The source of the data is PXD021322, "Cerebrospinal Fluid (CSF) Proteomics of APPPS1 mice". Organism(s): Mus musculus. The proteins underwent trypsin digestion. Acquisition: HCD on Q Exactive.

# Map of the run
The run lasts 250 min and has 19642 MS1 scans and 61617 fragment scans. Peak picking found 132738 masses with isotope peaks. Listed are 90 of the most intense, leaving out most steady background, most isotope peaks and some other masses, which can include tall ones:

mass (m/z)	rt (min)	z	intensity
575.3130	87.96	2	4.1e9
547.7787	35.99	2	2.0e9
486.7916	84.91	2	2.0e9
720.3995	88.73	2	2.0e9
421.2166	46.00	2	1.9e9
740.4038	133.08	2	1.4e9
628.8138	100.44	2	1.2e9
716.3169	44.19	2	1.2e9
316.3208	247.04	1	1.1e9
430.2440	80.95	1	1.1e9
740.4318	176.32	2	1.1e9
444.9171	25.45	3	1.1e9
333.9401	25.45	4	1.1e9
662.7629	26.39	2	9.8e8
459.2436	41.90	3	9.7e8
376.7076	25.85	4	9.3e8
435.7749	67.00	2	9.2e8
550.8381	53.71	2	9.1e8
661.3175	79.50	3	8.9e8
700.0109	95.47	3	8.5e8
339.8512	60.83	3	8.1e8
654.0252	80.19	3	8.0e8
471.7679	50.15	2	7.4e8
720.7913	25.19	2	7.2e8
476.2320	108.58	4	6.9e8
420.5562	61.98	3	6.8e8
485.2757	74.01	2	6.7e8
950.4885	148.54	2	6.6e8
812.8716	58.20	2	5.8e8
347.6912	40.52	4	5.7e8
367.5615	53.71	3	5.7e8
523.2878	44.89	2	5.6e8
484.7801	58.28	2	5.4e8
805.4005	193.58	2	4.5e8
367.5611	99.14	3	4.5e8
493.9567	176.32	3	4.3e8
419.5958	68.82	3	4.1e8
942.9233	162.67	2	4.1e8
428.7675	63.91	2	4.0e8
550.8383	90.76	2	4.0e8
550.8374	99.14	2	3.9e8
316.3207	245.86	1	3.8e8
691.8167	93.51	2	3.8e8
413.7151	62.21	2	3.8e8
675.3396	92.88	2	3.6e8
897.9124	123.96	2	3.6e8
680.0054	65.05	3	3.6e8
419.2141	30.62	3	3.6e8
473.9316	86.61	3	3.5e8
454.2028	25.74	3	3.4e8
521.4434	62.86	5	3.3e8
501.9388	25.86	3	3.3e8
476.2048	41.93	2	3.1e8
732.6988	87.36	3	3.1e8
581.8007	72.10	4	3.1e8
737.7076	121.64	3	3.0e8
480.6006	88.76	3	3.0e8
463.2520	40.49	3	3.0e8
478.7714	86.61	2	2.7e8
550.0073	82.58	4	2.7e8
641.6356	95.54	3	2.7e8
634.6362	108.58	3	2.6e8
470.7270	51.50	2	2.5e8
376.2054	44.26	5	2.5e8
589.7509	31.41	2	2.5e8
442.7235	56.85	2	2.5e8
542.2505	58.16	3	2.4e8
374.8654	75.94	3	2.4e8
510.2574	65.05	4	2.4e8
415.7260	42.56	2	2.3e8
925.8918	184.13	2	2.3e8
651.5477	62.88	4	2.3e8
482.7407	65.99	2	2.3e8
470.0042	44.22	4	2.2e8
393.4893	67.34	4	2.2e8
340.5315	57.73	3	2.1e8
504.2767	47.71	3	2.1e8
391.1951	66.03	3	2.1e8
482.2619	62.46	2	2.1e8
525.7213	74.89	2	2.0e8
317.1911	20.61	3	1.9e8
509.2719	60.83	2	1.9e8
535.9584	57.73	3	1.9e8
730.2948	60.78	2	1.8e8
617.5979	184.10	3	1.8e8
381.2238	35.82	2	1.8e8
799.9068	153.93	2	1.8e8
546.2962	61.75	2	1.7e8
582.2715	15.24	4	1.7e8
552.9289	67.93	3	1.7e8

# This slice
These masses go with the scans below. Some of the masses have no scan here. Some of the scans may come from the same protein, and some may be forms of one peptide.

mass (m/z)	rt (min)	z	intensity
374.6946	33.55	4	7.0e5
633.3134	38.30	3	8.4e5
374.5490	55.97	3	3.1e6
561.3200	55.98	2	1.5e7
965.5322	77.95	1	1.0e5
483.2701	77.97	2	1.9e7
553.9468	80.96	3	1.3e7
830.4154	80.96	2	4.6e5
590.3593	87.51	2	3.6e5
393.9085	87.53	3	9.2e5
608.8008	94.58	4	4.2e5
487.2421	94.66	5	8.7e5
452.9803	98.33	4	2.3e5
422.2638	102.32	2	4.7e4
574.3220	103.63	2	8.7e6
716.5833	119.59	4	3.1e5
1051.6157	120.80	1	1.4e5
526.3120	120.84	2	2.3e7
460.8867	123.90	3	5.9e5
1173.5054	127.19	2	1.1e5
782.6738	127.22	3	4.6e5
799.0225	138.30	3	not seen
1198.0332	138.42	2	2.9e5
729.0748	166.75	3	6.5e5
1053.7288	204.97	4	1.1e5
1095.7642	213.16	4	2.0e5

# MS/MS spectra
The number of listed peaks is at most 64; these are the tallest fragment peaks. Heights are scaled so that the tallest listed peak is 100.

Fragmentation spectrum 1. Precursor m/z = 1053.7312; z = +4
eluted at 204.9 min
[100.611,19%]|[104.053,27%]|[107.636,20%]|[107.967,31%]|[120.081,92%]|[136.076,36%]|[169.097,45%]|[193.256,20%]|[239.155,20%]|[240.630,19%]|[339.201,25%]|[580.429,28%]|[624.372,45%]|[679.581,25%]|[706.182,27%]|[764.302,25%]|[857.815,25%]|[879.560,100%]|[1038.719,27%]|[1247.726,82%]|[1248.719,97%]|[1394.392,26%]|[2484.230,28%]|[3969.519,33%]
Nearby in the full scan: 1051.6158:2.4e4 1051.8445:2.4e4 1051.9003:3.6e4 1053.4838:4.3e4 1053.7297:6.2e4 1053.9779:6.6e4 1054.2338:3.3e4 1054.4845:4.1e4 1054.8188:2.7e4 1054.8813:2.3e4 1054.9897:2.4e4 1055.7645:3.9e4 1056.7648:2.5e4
Plausible peptides:
1. NSKFEEC[+57.0215]C[+57.0215]QENTPMNIFMC[+57.0215]TYFMPAAEPLQLPAIK with an M+2 precursor [low, 55%]
Annotation:
104.053  M immonium
120.081  F immonium
136.076  Y immonium
169.097  internal-PA
339.201  internal-PLQ
624.372  y12^2+
764.302  b12^2+
879.560  y8
1247.726  y12
1248.719  y12 13C

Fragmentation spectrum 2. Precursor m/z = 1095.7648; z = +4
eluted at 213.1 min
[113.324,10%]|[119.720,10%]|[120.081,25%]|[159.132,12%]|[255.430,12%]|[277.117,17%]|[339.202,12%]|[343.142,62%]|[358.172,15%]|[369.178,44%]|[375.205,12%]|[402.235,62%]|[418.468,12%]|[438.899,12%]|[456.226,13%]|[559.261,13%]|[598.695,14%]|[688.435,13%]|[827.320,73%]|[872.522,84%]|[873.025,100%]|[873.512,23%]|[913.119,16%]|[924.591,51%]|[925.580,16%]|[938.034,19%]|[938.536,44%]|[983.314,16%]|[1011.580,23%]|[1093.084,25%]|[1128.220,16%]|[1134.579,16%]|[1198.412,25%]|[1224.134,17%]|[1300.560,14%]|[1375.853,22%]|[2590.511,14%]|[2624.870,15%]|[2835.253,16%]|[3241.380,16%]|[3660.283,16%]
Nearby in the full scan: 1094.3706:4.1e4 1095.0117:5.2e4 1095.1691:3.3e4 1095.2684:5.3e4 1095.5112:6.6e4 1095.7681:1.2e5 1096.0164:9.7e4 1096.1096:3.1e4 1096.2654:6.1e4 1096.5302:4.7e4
Plausible peptides:
1. FEEC[+57.0215]C[+57.0215]QENTPMNIFMC[+57.0215]TYFMPAAEPLQLPAIKLPTGK with an M+3 precursor [high, 90%]
Annotation:
120.081  F immonium
277.117  b2
339.202  internal-PLQ
343.142  internal-PMN
369.178  internal-PAAE
402.235  y4
456.226  internal-PMNI
688.435  y13^2+
872.522  y17^2+
873.025  y17^2+ 13C
924.591  y9
938.034  y18^2+
938.536  y18^2+ 13C
983.314  b7
1011.580  y19^2+
1198.412  b9
1375.853  y13

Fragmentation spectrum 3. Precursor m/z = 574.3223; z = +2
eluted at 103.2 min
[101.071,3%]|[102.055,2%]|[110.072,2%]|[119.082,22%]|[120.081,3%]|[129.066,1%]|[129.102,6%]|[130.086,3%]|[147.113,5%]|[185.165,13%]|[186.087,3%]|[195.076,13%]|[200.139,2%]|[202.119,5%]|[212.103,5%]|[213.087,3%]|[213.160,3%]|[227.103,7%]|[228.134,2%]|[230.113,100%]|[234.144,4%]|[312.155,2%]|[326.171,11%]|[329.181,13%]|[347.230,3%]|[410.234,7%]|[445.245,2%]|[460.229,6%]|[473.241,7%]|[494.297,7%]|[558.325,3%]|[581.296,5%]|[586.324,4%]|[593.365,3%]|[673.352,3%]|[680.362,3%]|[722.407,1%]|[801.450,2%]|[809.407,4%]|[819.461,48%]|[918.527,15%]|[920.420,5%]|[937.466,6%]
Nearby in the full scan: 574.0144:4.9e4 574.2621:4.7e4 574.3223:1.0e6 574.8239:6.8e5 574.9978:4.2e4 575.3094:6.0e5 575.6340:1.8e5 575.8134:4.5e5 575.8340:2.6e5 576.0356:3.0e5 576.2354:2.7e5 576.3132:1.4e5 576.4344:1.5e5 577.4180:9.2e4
Plausible peptides:
1. TQVPEVFLSK [very high, 99%]
Annotation:
101.071  Q immonium
102.055  E immonium
120.081  F immonium
129.102  y1-H2O
130.086  y1-NH3
147.113  y1
200.139  internal-QV-CO
202.119  a2
212.103  b2-H2O
213.087  b2-NH3
227.103  internal-PE
228.134  internal-QV
230.113  b2
234.144  y2
312.155  b3-NH3
326.171  internal-VPE
329.181  b3
347.230  y3
410.234  y7^2+
473.241  internal-PEVF
494.297  y4
586.324  internal-PEVFL
593.365  y5
673.352  internal-PEVFLS
722.407  y6
801.450  y7-H2O
819.461  y7
918.527  y8

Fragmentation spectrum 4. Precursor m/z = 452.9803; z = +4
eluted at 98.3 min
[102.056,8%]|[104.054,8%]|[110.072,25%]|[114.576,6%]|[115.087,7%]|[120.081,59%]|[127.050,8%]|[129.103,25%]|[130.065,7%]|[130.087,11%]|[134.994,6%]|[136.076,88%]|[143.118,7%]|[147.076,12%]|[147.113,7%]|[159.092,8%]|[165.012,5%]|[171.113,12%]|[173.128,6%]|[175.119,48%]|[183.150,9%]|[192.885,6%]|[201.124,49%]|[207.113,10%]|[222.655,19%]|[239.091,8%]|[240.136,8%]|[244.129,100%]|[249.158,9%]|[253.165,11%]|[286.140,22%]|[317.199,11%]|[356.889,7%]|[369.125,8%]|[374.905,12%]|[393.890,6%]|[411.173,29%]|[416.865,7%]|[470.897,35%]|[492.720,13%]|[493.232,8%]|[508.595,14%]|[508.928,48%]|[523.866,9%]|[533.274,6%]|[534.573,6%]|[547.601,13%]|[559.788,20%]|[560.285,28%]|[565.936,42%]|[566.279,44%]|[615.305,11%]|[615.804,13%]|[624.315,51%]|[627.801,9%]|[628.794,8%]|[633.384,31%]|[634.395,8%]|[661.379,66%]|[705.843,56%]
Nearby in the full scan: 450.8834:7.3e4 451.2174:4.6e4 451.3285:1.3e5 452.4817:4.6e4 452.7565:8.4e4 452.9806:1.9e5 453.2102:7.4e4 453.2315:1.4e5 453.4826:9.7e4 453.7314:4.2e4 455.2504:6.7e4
Plausible peptides:
1. LGDLYEEEMRELRR [high, 95%]
Annotation:
102.056  E immonium
104.054  M immonium
136.076  Y immonium
143.118  a2
171.113  b2
175.119  y1
222.655  y3^2+
286.140  b3
470.897  y10^3+
508.595  y11^3+
559.788  y8^2+
560.285  y8^2+ 13C
565.936  y13^3+
615.305  y9-H2O^2+
615.804  y9-NH3^2+
624.315  y9^2+
705.843  y10^2+

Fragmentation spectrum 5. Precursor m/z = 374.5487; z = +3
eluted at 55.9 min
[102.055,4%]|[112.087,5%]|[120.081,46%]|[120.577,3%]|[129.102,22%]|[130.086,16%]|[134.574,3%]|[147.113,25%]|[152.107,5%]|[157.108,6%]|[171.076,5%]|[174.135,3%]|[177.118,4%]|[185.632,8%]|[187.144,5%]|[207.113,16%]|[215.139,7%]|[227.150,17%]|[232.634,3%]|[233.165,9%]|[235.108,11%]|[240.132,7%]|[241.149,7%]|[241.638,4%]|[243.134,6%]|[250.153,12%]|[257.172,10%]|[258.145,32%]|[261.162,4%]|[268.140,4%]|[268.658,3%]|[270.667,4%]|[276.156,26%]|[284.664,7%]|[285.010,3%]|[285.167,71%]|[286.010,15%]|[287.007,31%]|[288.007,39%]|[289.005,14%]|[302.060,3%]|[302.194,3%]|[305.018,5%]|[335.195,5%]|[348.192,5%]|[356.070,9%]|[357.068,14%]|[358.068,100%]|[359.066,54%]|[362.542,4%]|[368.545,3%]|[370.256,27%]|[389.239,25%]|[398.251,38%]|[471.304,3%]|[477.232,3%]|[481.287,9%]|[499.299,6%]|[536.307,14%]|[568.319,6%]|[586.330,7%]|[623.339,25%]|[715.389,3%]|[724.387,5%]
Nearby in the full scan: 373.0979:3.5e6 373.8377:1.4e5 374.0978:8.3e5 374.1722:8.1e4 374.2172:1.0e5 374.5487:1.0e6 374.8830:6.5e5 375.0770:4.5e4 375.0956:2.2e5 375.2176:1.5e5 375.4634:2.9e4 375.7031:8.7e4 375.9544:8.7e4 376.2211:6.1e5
Plausible peptides:
1. RQLTSFIEK [very high, 99%]
Annotation:
102.055  E immonium
112.087  R-NH3 immonium
120.081  F immonium
129.102  y1-H2O
130.086  y1-NH3
134.574  b2-NH3^2+
147.113  y1
187.144  internal-LT-CO
207.113  internal-SF-CO
215.139  internal-LT
233.165  internal-FI-CO
235.108  internal-SF
241.149  b4-H2O^2+
241.638  b4-NH3^2+
243.134  internal-IE
250.153  b4^2+
257.172  a2
258.145  y2-H2O
261.162  internal-FI
268.140  b2-NH3
268.658  y4^2+
276.156  y2
284.664  b5-H2O^2+
285.167  b2
348.192  internal-SFI
368.545  precursor-H2O^3+
370.256  a3
389.239  y3
398.251  b3
471.304  a4
477.232  internal-SFIE
481.287  b4-H2O
499.299  b4
536.307  y4
568.319  b5-H2O
586.330  b5
623.339  y5
715.389  b6-H2O
724.387  y6

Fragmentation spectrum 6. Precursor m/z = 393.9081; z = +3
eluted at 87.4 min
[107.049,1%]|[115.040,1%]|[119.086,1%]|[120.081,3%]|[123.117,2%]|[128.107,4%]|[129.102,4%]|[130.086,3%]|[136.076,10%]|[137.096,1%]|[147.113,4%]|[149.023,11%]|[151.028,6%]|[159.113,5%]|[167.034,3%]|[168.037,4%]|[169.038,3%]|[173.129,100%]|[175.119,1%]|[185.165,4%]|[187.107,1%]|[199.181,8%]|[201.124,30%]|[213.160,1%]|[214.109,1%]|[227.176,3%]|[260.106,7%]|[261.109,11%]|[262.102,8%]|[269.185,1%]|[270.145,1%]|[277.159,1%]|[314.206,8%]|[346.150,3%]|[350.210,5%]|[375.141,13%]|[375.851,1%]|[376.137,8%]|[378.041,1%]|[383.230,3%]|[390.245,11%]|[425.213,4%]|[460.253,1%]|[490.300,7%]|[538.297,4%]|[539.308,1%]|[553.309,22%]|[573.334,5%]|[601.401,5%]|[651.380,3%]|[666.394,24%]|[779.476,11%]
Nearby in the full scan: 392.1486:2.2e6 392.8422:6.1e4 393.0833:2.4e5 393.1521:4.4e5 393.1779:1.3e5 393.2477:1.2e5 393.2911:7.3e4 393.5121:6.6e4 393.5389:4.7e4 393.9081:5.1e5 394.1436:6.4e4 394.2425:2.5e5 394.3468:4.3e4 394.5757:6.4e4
Plausible peptides:
1. SLSLILYSRK [very high, 99%]
Annotation:
129.102  y1-H2O
130.086  y1-NH3
136.076  Y immonium
147.113  y1
173.129  a2
199.181  internal-LI-CO
201.124  b2
227.176  internal-LI
270.145  b3-H2O
277.159  y4^2+
314.206  internal-LSL
383.230  b4-H2O
390.245  y3
490.300  y8^2+
553.309  y4
666.394  y5
779.476  y6

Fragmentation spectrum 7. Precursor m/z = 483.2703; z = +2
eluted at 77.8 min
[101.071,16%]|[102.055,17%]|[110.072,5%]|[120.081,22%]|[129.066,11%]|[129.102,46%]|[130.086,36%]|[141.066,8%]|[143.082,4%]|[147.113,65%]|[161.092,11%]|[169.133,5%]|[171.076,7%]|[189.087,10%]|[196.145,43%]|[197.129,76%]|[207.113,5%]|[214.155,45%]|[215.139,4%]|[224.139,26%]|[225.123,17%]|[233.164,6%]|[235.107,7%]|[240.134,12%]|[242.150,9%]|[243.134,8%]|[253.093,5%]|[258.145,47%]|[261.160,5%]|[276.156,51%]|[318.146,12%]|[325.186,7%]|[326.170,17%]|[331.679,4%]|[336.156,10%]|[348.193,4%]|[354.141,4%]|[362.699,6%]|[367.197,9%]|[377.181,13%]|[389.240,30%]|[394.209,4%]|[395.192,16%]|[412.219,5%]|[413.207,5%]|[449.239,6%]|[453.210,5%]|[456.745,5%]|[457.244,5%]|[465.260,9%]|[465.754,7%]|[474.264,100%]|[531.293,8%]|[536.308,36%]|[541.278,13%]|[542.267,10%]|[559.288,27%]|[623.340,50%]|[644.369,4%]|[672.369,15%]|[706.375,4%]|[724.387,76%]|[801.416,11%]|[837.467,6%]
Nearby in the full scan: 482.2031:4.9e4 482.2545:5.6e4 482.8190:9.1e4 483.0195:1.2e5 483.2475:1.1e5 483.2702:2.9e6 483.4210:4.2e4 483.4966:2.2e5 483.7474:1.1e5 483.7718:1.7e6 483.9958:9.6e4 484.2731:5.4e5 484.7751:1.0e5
Against scan 5, this peptide measures about 156.10 Da lighter. The peaks in common include that scan's y1, y2, y3, y4, y5 and y6. Shifted by that mass: scan 5's b3 to 242.150 (b2 here).
Plausible peptides:
1. QLTSFIEK [very high, 99%]
Annotation:
101.071  a1
102.055  E immonium
120.081  F immonium
129.102  y1-H2O
130.086  y1-NH3
147.113  y1
161.092  internal-TS-CO
171.076  internal-TS-H2O
189.087  internal-TS
197.129  internal-LT-H2O
207.113  internal-SF-CO
214.155  a2
215.139  internal-LT
224.139  b2-H2O
225.123  b2-NH3
233.164  internal-FI-CO
235.107  internal-SF
242.150  b2
243.134  internal-IE
258.145  y2-H2O
261.160  internal-FI
276.156  y2
318.146  internal-TSF-H2O
325.186  b3-H2O
326.170  b3-NH3
336.156  internal-TSF
348.193  internal-SFI
362.699  y6^2+
389.240  y3
412.219  b4-H2O
413.207  b4-NH3
449.239  internal-LTSF
474.264  precursor-H2O^2+
536.308  y4
559.288  b5-H2O
623.340  y5
672.369  b6-H2O
706.375  y6-H2O
724.387  y6
801.416  b7-H2O
837.467  y7

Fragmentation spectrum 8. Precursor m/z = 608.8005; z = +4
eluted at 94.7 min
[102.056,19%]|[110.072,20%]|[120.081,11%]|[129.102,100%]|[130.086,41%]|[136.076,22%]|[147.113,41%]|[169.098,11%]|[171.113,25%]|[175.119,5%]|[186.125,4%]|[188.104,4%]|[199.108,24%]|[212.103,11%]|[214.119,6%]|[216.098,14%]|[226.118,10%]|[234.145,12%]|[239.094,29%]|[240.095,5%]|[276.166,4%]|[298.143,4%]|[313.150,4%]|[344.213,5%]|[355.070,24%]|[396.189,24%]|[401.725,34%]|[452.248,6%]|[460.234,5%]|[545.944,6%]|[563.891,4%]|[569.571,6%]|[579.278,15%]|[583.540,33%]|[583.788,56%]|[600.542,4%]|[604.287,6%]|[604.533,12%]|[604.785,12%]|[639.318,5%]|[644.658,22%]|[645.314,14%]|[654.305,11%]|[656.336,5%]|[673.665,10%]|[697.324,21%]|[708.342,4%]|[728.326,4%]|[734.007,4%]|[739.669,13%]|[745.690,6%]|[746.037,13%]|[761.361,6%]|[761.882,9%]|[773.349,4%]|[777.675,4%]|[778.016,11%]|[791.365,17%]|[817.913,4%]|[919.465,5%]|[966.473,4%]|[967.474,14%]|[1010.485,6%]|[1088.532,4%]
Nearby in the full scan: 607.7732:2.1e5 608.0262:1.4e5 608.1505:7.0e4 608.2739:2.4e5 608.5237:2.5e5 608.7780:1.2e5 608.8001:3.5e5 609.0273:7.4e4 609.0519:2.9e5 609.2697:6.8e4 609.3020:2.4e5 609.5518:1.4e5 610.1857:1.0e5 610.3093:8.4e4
Plausible peptides:
1. TPNTSPAELKDMVEKHSDFASK [very high, 99%]
Annotation:
102.056  E immonium
110.072  H immonium
120.081  F immonium
129.102  y1-H2O
130.086  y1-NH3
147.113  y1
171.113  a2
199.108  b2
234.145  y2
313.150  b3
396.189  y7^2+
452.248  y4
460.234  y8^2+
583.540  y21^4+
583.788  y21^4+ 13C
604.287  precursor-H2O^4+
604.533  precursor-NH3^4+
604.785  precursor-NH3^4+ 13C
644.658  y17^3+
654.305  y6
673.665  y18^3+
697.324  y12^2+
761.361  y13^2+
773.349  y7-H2O
791.365  y7
817.913  y14^2+
919.465  y8
966.473  y17^2+

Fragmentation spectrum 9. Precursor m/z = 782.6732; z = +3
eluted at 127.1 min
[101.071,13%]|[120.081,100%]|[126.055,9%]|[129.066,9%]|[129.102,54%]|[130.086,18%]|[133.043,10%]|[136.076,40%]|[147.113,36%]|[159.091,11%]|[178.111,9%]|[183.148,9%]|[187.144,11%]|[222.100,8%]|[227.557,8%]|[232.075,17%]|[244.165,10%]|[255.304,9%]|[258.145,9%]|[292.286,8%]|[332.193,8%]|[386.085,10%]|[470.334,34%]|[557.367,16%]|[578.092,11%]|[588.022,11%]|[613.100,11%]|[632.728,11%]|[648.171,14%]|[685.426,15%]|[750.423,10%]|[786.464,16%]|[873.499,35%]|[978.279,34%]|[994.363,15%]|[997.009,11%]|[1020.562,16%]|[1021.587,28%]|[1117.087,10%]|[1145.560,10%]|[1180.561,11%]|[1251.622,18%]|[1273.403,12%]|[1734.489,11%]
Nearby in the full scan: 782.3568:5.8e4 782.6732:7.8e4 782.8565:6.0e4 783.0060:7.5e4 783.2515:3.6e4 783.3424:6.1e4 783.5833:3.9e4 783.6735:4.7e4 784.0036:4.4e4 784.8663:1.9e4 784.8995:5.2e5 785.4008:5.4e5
Plausible peptides:
1. EC[+57.0215]C[+57.0215]DTQDSVAC[+57.0215]FSTQSPLLK [high, 90%]
Annotation:
101.071  Q immonium
120.081  F immonium
129.102  y1-H2O
130.086  y1-NH3
133.043  C(cam) immonium
147.113  y1
187.144  y3^2+
232.075  internal-AC[+57.0215]
258.145  internal-SVA
470.334  y4
557.367  y5
648.171  b5-H2O
685.426  y6
786.464  y7
873.499  y8
978.279  b8-H2O
1020.562  y9
1251.622  y11

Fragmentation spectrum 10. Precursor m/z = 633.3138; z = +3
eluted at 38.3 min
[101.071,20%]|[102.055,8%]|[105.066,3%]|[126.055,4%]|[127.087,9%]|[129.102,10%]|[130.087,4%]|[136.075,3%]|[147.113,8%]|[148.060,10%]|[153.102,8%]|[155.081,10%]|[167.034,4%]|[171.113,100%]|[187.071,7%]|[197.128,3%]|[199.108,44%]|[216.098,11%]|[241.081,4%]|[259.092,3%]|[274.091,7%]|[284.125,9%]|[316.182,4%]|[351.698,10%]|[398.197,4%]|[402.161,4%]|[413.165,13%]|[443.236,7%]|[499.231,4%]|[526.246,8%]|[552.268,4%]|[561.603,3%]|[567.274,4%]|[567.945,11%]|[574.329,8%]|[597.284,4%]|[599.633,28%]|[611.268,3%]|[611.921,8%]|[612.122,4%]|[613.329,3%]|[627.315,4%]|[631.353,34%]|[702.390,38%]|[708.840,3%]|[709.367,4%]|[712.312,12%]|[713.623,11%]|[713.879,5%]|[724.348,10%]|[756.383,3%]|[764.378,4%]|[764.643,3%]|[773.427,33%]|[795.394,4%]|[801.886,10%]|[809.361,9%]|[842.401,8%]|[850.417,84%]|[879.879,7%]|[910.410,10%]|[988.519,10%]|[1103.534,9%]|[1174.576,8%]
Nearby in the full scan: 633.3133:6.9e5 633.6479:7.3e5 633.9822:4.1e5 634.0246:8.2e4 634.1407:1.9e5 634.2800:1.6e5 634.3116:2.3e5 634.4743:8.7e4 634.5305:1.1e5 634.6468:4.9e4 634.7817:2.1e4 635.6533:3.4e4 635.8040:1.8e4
Plausible peptides:
1. TPPGEELADSQAAGGNQKK [very high, 99%]
Annotation:
101.071  Q immonium
102.055  E immonium
127.087  internal-PG-CO
129.102  y1-H2O
130.087  y1-NH3
147.113  y1
155.081  internal-PG
171.113  a2
187.071  internal-GE
199.108  b2
216.098  internal-SQ
241.081  internal-EE-H2O
259.092  internal-EE
284.125  internal-PGE
316.182  y6^2+
351.698  y7^2+
402.161  internal-ADSQ
413.165  internal-PGEE
552.268  y11^2+
574.329  y5
597.284  internal-PGEELA
599.633  y18^3+
611.268  b6
627.315  precursor-H2O^3+
631.353  y6
702.390  y7
724.348  b7
764.378  y15-H2O^2+
773.427  y8
795.394  b8
801.886  y16^2+
850.417  y17^2+
910.410  b9
988.519  y10
1103.534  y11
1174.576  y12

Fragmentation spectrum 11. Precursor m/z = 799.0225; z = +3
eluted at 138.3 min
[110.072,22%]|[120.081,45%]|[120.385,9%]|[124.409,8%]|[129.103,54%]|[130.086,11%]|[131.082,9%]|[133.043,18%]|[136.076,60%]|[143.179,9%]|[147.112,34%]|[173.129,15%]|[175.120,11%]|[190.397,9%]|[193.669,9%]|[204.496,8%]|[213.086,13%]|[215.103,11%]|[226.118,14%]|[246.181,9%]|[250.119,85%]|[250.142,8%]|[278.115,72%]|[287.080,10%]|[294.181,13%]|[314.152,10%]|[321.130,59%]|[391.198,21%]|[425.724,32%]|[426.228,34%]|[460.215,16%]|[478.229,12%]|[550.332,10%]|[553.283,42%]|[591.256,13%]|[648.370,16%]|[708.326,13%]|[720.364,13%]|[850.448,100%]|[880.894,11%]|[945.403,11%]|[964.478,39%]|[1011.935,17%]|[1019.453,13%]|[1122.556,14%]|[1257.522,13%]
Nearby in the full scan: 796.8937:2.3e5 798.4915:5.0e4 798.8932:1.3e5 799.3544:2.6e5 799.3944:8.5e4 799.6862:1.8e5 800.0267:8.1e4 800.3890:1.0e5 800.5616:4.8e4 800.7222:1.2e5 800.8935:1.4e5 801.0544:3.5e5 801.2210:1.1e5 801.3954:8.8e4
Plausible peptides:
1. NYLSMVGSC[+57.0215]C[+57.0215]TSANPTVC[+57.0215]FVK [very high, 99%]
Annotation:
120.081  F immonium
129.103  y1-H2O
130.086  y1-NH3
133.043  C(cam) immonium
136.076  Y immonium
147.112  y1
246.181  y2
250.119  a2
278.115  b2
391.198  b3
425.724  y7^2+
426.228  y7^2+ 13C
460.215  b4-H2O
478.229  b4
553.283  y4
591.256  b5-H2O
708.326  b6
850.448  y7
964.478  y8
1122.556  y10

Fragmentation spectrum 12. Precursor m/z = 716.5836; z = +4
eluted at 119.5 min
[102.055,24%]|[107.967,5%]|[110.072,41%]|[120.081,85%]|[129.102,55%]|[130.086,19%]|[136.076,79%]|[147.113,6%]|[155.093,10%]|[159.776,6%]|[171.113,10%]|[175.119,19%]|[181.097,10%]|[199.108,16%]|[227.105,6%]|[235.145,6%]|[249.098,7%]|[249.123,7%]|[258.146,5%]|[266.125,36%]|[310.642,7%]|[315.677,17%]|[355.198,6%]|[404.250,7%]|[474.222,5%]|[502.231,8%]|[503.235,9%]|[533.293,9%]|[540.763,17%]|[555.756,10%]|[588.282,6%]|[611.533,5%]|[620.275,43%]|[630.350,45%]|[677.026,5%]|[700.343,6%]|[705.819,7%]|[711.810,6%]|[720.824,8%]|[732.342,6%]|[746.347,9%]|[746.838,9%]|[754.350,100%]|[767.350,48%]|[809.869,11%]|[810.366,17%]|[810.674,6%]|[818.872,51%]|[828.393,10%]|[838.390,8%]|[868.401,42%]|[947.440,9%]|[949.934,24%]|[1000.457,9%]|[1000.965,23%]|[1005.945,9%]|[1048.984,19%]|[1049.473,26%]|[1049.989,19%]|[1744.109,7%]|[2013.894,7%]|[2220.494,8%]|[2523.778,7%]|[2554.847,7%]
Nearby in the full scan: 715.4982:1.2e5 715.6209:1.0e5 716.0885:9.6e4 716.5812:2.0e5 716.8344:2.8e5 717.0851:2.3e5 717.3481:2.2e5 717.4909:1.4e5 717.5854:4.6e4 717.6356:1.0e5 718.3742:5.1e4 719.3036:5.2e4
Plausible peptides:
1. HQPQEFPTYVEPTNDEIC[+57.0215]EAFRR [very high, 99%]
Annotation:
102.055  E immonium
110.072  H immonium
120.081  F immonium
136.076  Y immonium
171.113  internal-PT-CO
175.119  y1
181.097  internal-PT-H2O
199.108  internal-PT
249.098  b2-NH3
266.125  b2
310.642  b5^2+
474.222  b8-H2O^2+
502.231  internal-PQEF
503.235  y12^3+
540.763  y8^2+
555.756  b9-H2O^2+
620.275  b5
705.819  y11^2+
754.350  y12^2+
767.350  b6
809.869  y13-H2O^2+
810.366  y13-NH3^2+
818.872  y13^2+
838.390  y6
868.401  y14^2+
947.440  b8-H2O
949.934  y15^2+
1000.457  y16^2+
1048.984  y17^2+

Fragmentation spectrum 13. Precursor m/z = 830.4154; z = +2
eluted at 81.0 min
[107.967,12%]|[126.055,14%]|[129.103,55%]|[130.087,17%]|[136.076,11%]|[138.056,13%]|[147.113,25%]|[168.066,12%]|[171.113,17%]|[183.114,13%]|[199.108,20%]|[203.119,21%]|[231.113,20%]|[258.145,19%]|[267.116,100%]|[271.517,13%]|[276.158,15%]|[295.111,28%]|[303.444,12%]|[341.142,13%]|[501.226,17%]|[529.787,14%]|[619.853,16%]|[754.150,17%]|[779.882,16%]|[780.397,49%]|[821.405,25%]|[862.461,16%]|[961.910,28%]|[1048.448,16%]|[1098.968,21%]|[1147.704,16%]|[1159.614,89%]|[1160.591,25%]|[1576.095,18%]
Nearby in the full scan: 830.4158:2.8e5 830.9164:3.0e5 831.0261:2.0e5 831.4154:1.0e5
Plausible peptides:
1. TPNTSPAELKDMVEK [high, 90%]
Annotation:
129.103  y1-H2O
130.087  y1-NH3
147.113  y1
171.113  a2
199.108  b2
258.145  y2-H2O
276.158  y2
501.226  b5
779.882  y14^2+
821.405  precursor-H2O^2+
862.461  y7
1159.614  y10

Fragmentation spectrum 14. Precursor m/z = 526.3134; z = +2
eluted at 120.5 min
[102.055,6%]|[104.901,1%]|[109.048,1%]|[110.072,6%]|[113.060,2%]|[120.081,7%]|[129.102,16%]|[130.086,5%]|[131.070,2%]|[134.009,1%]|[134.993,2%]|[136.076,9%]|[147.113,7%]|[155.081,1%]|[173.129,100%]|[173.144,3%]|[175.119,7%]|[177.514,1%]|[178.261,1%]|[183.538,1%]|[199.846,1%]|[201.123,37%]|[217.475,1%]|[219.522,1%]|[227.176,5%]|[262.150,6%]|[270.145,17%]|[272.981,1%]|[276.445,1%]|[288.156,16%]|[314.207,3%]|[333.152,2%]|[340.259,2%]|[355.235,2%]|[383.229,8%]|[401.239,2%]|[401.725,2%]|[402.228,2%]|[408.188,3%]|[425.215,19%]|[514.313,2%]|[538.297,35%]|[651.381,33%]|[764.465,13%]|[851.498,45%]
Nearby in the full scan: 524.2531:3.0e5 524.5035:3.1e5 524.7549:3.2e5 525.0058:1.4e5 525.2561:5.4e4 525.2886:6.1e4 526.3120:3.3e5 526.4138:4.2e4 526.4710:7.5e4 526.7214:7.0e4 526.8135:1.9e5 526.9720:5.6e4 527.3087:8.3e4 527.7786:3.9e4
Against scan 6, this peptide measures about 128.09 Da lighter. Recurring here: that scan's b2. Moved by the same mass: scan 6's y3 to 262.150 (y2 here), y4 to 425.215 (y3 here), y5 to 538.297 (y4 here), y6 to 651.381 (y5 here).
Plausible peptides:
1. SLSLILYSR [very high, 99%]
Annotation:
136.076  Y immonium
173.129  a2
175.119  y1
201.123  b2
227.176  internal-LI
262.150  y2
270.145  b3-H2O
288.156  b3
314.207  internal-LSL
340.259  internal-LIL
383.229  b4-H2O
401.239  b4
408.188  y3-NH3
425.215  y3
538.297  y4
651.381  y5
764.465  y6
851.498  y7

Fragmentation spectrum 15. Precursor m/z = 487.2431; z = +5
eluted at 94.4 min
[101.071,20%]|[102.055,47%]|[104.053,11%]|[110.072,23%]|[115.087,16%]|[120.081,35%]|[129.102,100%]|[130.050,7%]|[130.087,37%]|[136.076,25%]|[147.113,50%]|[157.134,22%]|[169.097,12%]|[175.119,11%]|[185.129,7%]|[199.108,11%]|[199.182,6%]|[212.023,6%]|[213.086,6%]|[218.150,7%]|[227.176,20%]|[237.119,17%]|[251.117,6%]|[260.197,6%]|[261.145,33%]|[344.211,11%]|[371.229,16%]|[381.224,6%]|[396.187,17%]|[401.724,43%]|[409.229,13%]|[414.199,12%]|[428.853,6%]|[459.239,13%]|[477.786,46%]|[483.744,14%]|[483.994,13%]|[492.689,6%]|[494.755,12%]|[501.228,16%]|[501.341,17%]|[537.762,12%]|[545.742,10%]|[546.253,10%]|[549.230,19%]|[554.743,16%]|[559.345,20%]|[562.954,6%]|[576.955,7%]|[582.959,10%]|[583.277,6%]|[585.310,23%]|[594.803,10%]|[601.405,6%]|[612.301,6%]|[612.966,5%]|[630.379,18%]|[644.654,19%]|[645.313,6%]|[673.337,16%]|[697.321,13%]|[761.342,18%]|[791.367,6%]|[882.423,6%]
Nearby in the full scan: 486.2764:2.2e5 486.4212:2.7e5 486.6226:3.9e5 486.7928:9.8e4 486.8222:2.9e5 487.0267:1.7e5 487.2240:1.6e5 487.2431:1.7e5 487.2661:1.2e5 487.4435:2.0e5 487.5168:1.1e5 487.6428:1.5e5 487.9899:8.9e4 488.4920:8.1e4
The same neutral mass as scan 8, at another charge and at about the same time. The peaks in common include scan 8's b2, y1, y7, y7^2+, y12^2+ and y17^3+.
Plausible peptides:
1. TPNTSPAELKDMVEKHSDFASK [high, 90%]
Annotation:
102.055  E immonium
104.053  M immonium
110.072  H immonium
120.081  F immonium
129.102  y1-H2O
130.087  y1-NH3
147.113  y1
199.108  b2
371.229  internal-ELK
396.187  y7^2+
414.199  b4
501.228  b5
612.301  y16^3+
644.654  y17^3+
697.321  y12^2+
791.367  y7
882.423  y15^2+

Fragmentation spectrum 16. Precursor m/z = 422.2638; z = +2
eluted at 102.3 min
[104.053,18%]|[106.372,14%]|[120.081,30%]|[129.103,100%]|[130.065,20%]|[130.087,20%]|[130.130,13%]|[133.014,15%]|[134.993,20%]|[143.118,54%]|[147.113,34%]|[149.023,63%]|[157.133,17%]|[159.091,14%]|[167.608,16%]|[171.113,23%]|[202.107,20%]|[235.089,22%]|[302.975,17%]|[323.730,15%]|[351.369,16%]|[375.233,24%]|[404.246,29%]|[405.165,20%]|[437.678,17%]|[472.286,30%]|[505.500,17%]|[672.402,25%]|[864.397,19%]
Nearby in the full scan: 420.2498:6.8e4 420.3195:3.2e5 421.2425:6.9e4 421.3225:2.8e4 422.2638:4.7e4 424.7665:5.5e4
Plausible peptides: no peptide assigned

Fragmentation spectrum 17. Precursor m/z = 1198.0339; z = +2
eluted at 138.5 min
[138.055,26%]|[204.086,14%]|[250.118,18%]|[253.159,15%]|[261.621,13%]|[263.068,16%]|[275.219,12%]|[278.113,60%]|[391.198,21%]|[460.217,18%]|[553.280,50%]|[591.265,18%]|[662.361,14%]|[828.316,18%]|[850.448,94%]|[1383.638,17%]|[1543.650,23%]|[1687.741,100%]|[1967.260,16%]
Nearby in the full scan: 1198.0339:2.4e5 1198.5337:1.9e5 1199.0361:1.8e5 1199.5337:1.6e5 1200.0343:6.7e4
Same neutral mass as scan 11, at another charge and at about the same time. The peaks in common include scan 11's b2, b3, y4 and y7.
Plausible peptides:
1. NYLSMVGSC[+57.0215]C[+57.0215]TSANPTVC[+57.0215]FVK [high, 90%]
Annotation:
250.118  a2
278.113  b2
391.198  b3
460.217  b4-H2O
553.280  y4
591.265  b5-H2O
850.448  y7
1383.638  y12

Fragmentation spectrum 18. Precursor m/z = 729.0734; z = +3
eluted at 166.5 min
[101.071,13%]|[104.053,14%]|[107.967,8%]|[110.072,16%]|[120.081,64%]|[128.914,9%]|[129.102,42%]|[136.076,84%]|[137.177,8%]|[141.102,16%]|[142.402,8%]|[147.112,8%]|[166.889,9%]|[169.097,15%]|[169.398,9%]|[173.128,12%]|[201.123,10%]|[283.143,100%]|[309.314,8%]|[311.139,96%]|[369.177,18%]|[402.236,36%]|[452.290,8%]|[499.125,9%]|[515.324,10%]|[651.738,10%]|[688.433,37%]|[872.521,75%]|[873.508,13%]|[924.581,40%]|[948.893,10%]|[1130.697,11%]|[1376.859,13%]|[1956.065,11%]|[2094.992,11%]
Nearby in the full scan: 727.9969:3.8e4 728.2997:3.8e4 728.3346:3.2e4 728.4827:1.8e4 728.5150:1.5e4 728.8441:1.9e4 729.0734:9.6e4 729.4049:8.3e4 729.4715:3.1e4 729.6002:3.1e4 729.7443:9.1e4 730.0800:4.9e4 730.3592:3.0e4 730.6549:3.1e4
Plausible peptides:
1. YFMPAAEPLQLPAIKLPTGK [high, 90%]
Annotation:
101.071  Q immonium
104.053  M immonium
120.081  F immonium
129.102  y1-H2O
136.076  Y immonium
141.102  internal-PA-CO
147.112  y1
169.097  internal-PA
283.143  a2
311.139  b2
369.177  internal-PAAE
402.236  y4
515.324  y5
688.433  y13^2+
872.521  y17^2+
924.581  y9

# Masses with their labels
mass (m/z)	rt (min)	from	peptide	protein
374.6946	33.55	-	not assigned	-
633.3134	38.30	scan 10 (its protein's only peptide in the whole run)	TPPGEELADSQAAGGNQKK	Nppc (rests on one peptide)
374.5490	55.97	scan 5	RQLTSFIEK	Gc
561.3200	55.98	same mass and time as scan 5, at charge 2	RQLTSFIEK	Gc
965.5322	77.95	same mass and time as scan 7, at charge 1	QLTSFIEK	Gc
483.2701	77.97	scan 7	QLTSFIEK	Gc
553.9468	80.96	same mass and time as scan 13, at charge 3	TPNTSPAELKDMVEK	Gc
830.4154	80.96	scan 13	TPNTSPAELKDMVEK	Gc
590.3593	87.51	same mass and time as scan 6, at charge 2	SLSLILYSRK	Gc
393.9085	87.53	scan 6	SLSLILYSRK	Gc
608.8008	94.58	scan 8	TPNTSPAELKDMVEKHSDFASK	Gc
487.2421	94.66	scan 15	TPNTSPAELKDMVEKHSDFASK	Gc
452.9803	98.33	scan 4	LGDLYEEEMRELRR	Vim
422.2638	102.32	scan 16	not assigned	-
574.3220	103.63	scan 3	TQVPEVFLSK	Gc
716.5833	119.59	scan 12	HQPQEFPTYVEPTNDEIC[+57.0215]EAFRR	Gc
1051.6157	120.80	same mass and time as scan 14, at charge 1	SLSLILYSR	Gc
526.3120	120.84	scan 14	SLSLILYSR	Gc
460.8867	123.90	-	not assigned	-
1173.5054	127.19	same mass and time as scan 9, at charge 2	EC[+57.0215]C[+57.0215]DTQDSVAC[+57.0215]FSTQSPLLK	Gc
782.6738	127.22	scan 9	EC[+57.0215]C[+57.0215]DTQDSVAC[+57.0215]FSTQSPLLK	Gc
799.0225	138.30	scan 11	NYLSMVGSC[+57.0215]C[+57.0215]TSANPTVC[+57.0215]FVK	Gc
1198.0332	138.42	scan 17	NYLSMVGSC[+57.0215]C[+57.0215]TSANPTVC[+57.0215]FVK	Gc
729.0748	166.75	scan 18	YFMPAAEPLQLPAIKLPTGK	Gc
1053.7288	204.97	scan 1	NSKFEEC[+57.0215]C[+57.0215]QENTPMNIFMC[+57.0215]TYFMPAAEPLQLPAIK with an M+2 precursor (uncertain)	Gc, if the peptide is right
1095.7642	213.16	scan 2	FEEC[+57.0215]C[+57.0215]QENTPMNIFMC[+57.0215]TYFMPAAEPLQLPAIKLPTGK with an M+3 precursor	Gc

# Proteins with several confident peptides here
- Scans 2, 3, 5, 6, 7, 8, 9, 11, 12, 13, 14, 15, 17 and 18: 12 peptides of Vitamin D-binding protein (Gc, P21614). These scans cover residues 42-51, 128-150, 181-201, 296-332, 354-363, 374-402 and 430-451 of its 476 residues. Scan 1 may belong here too.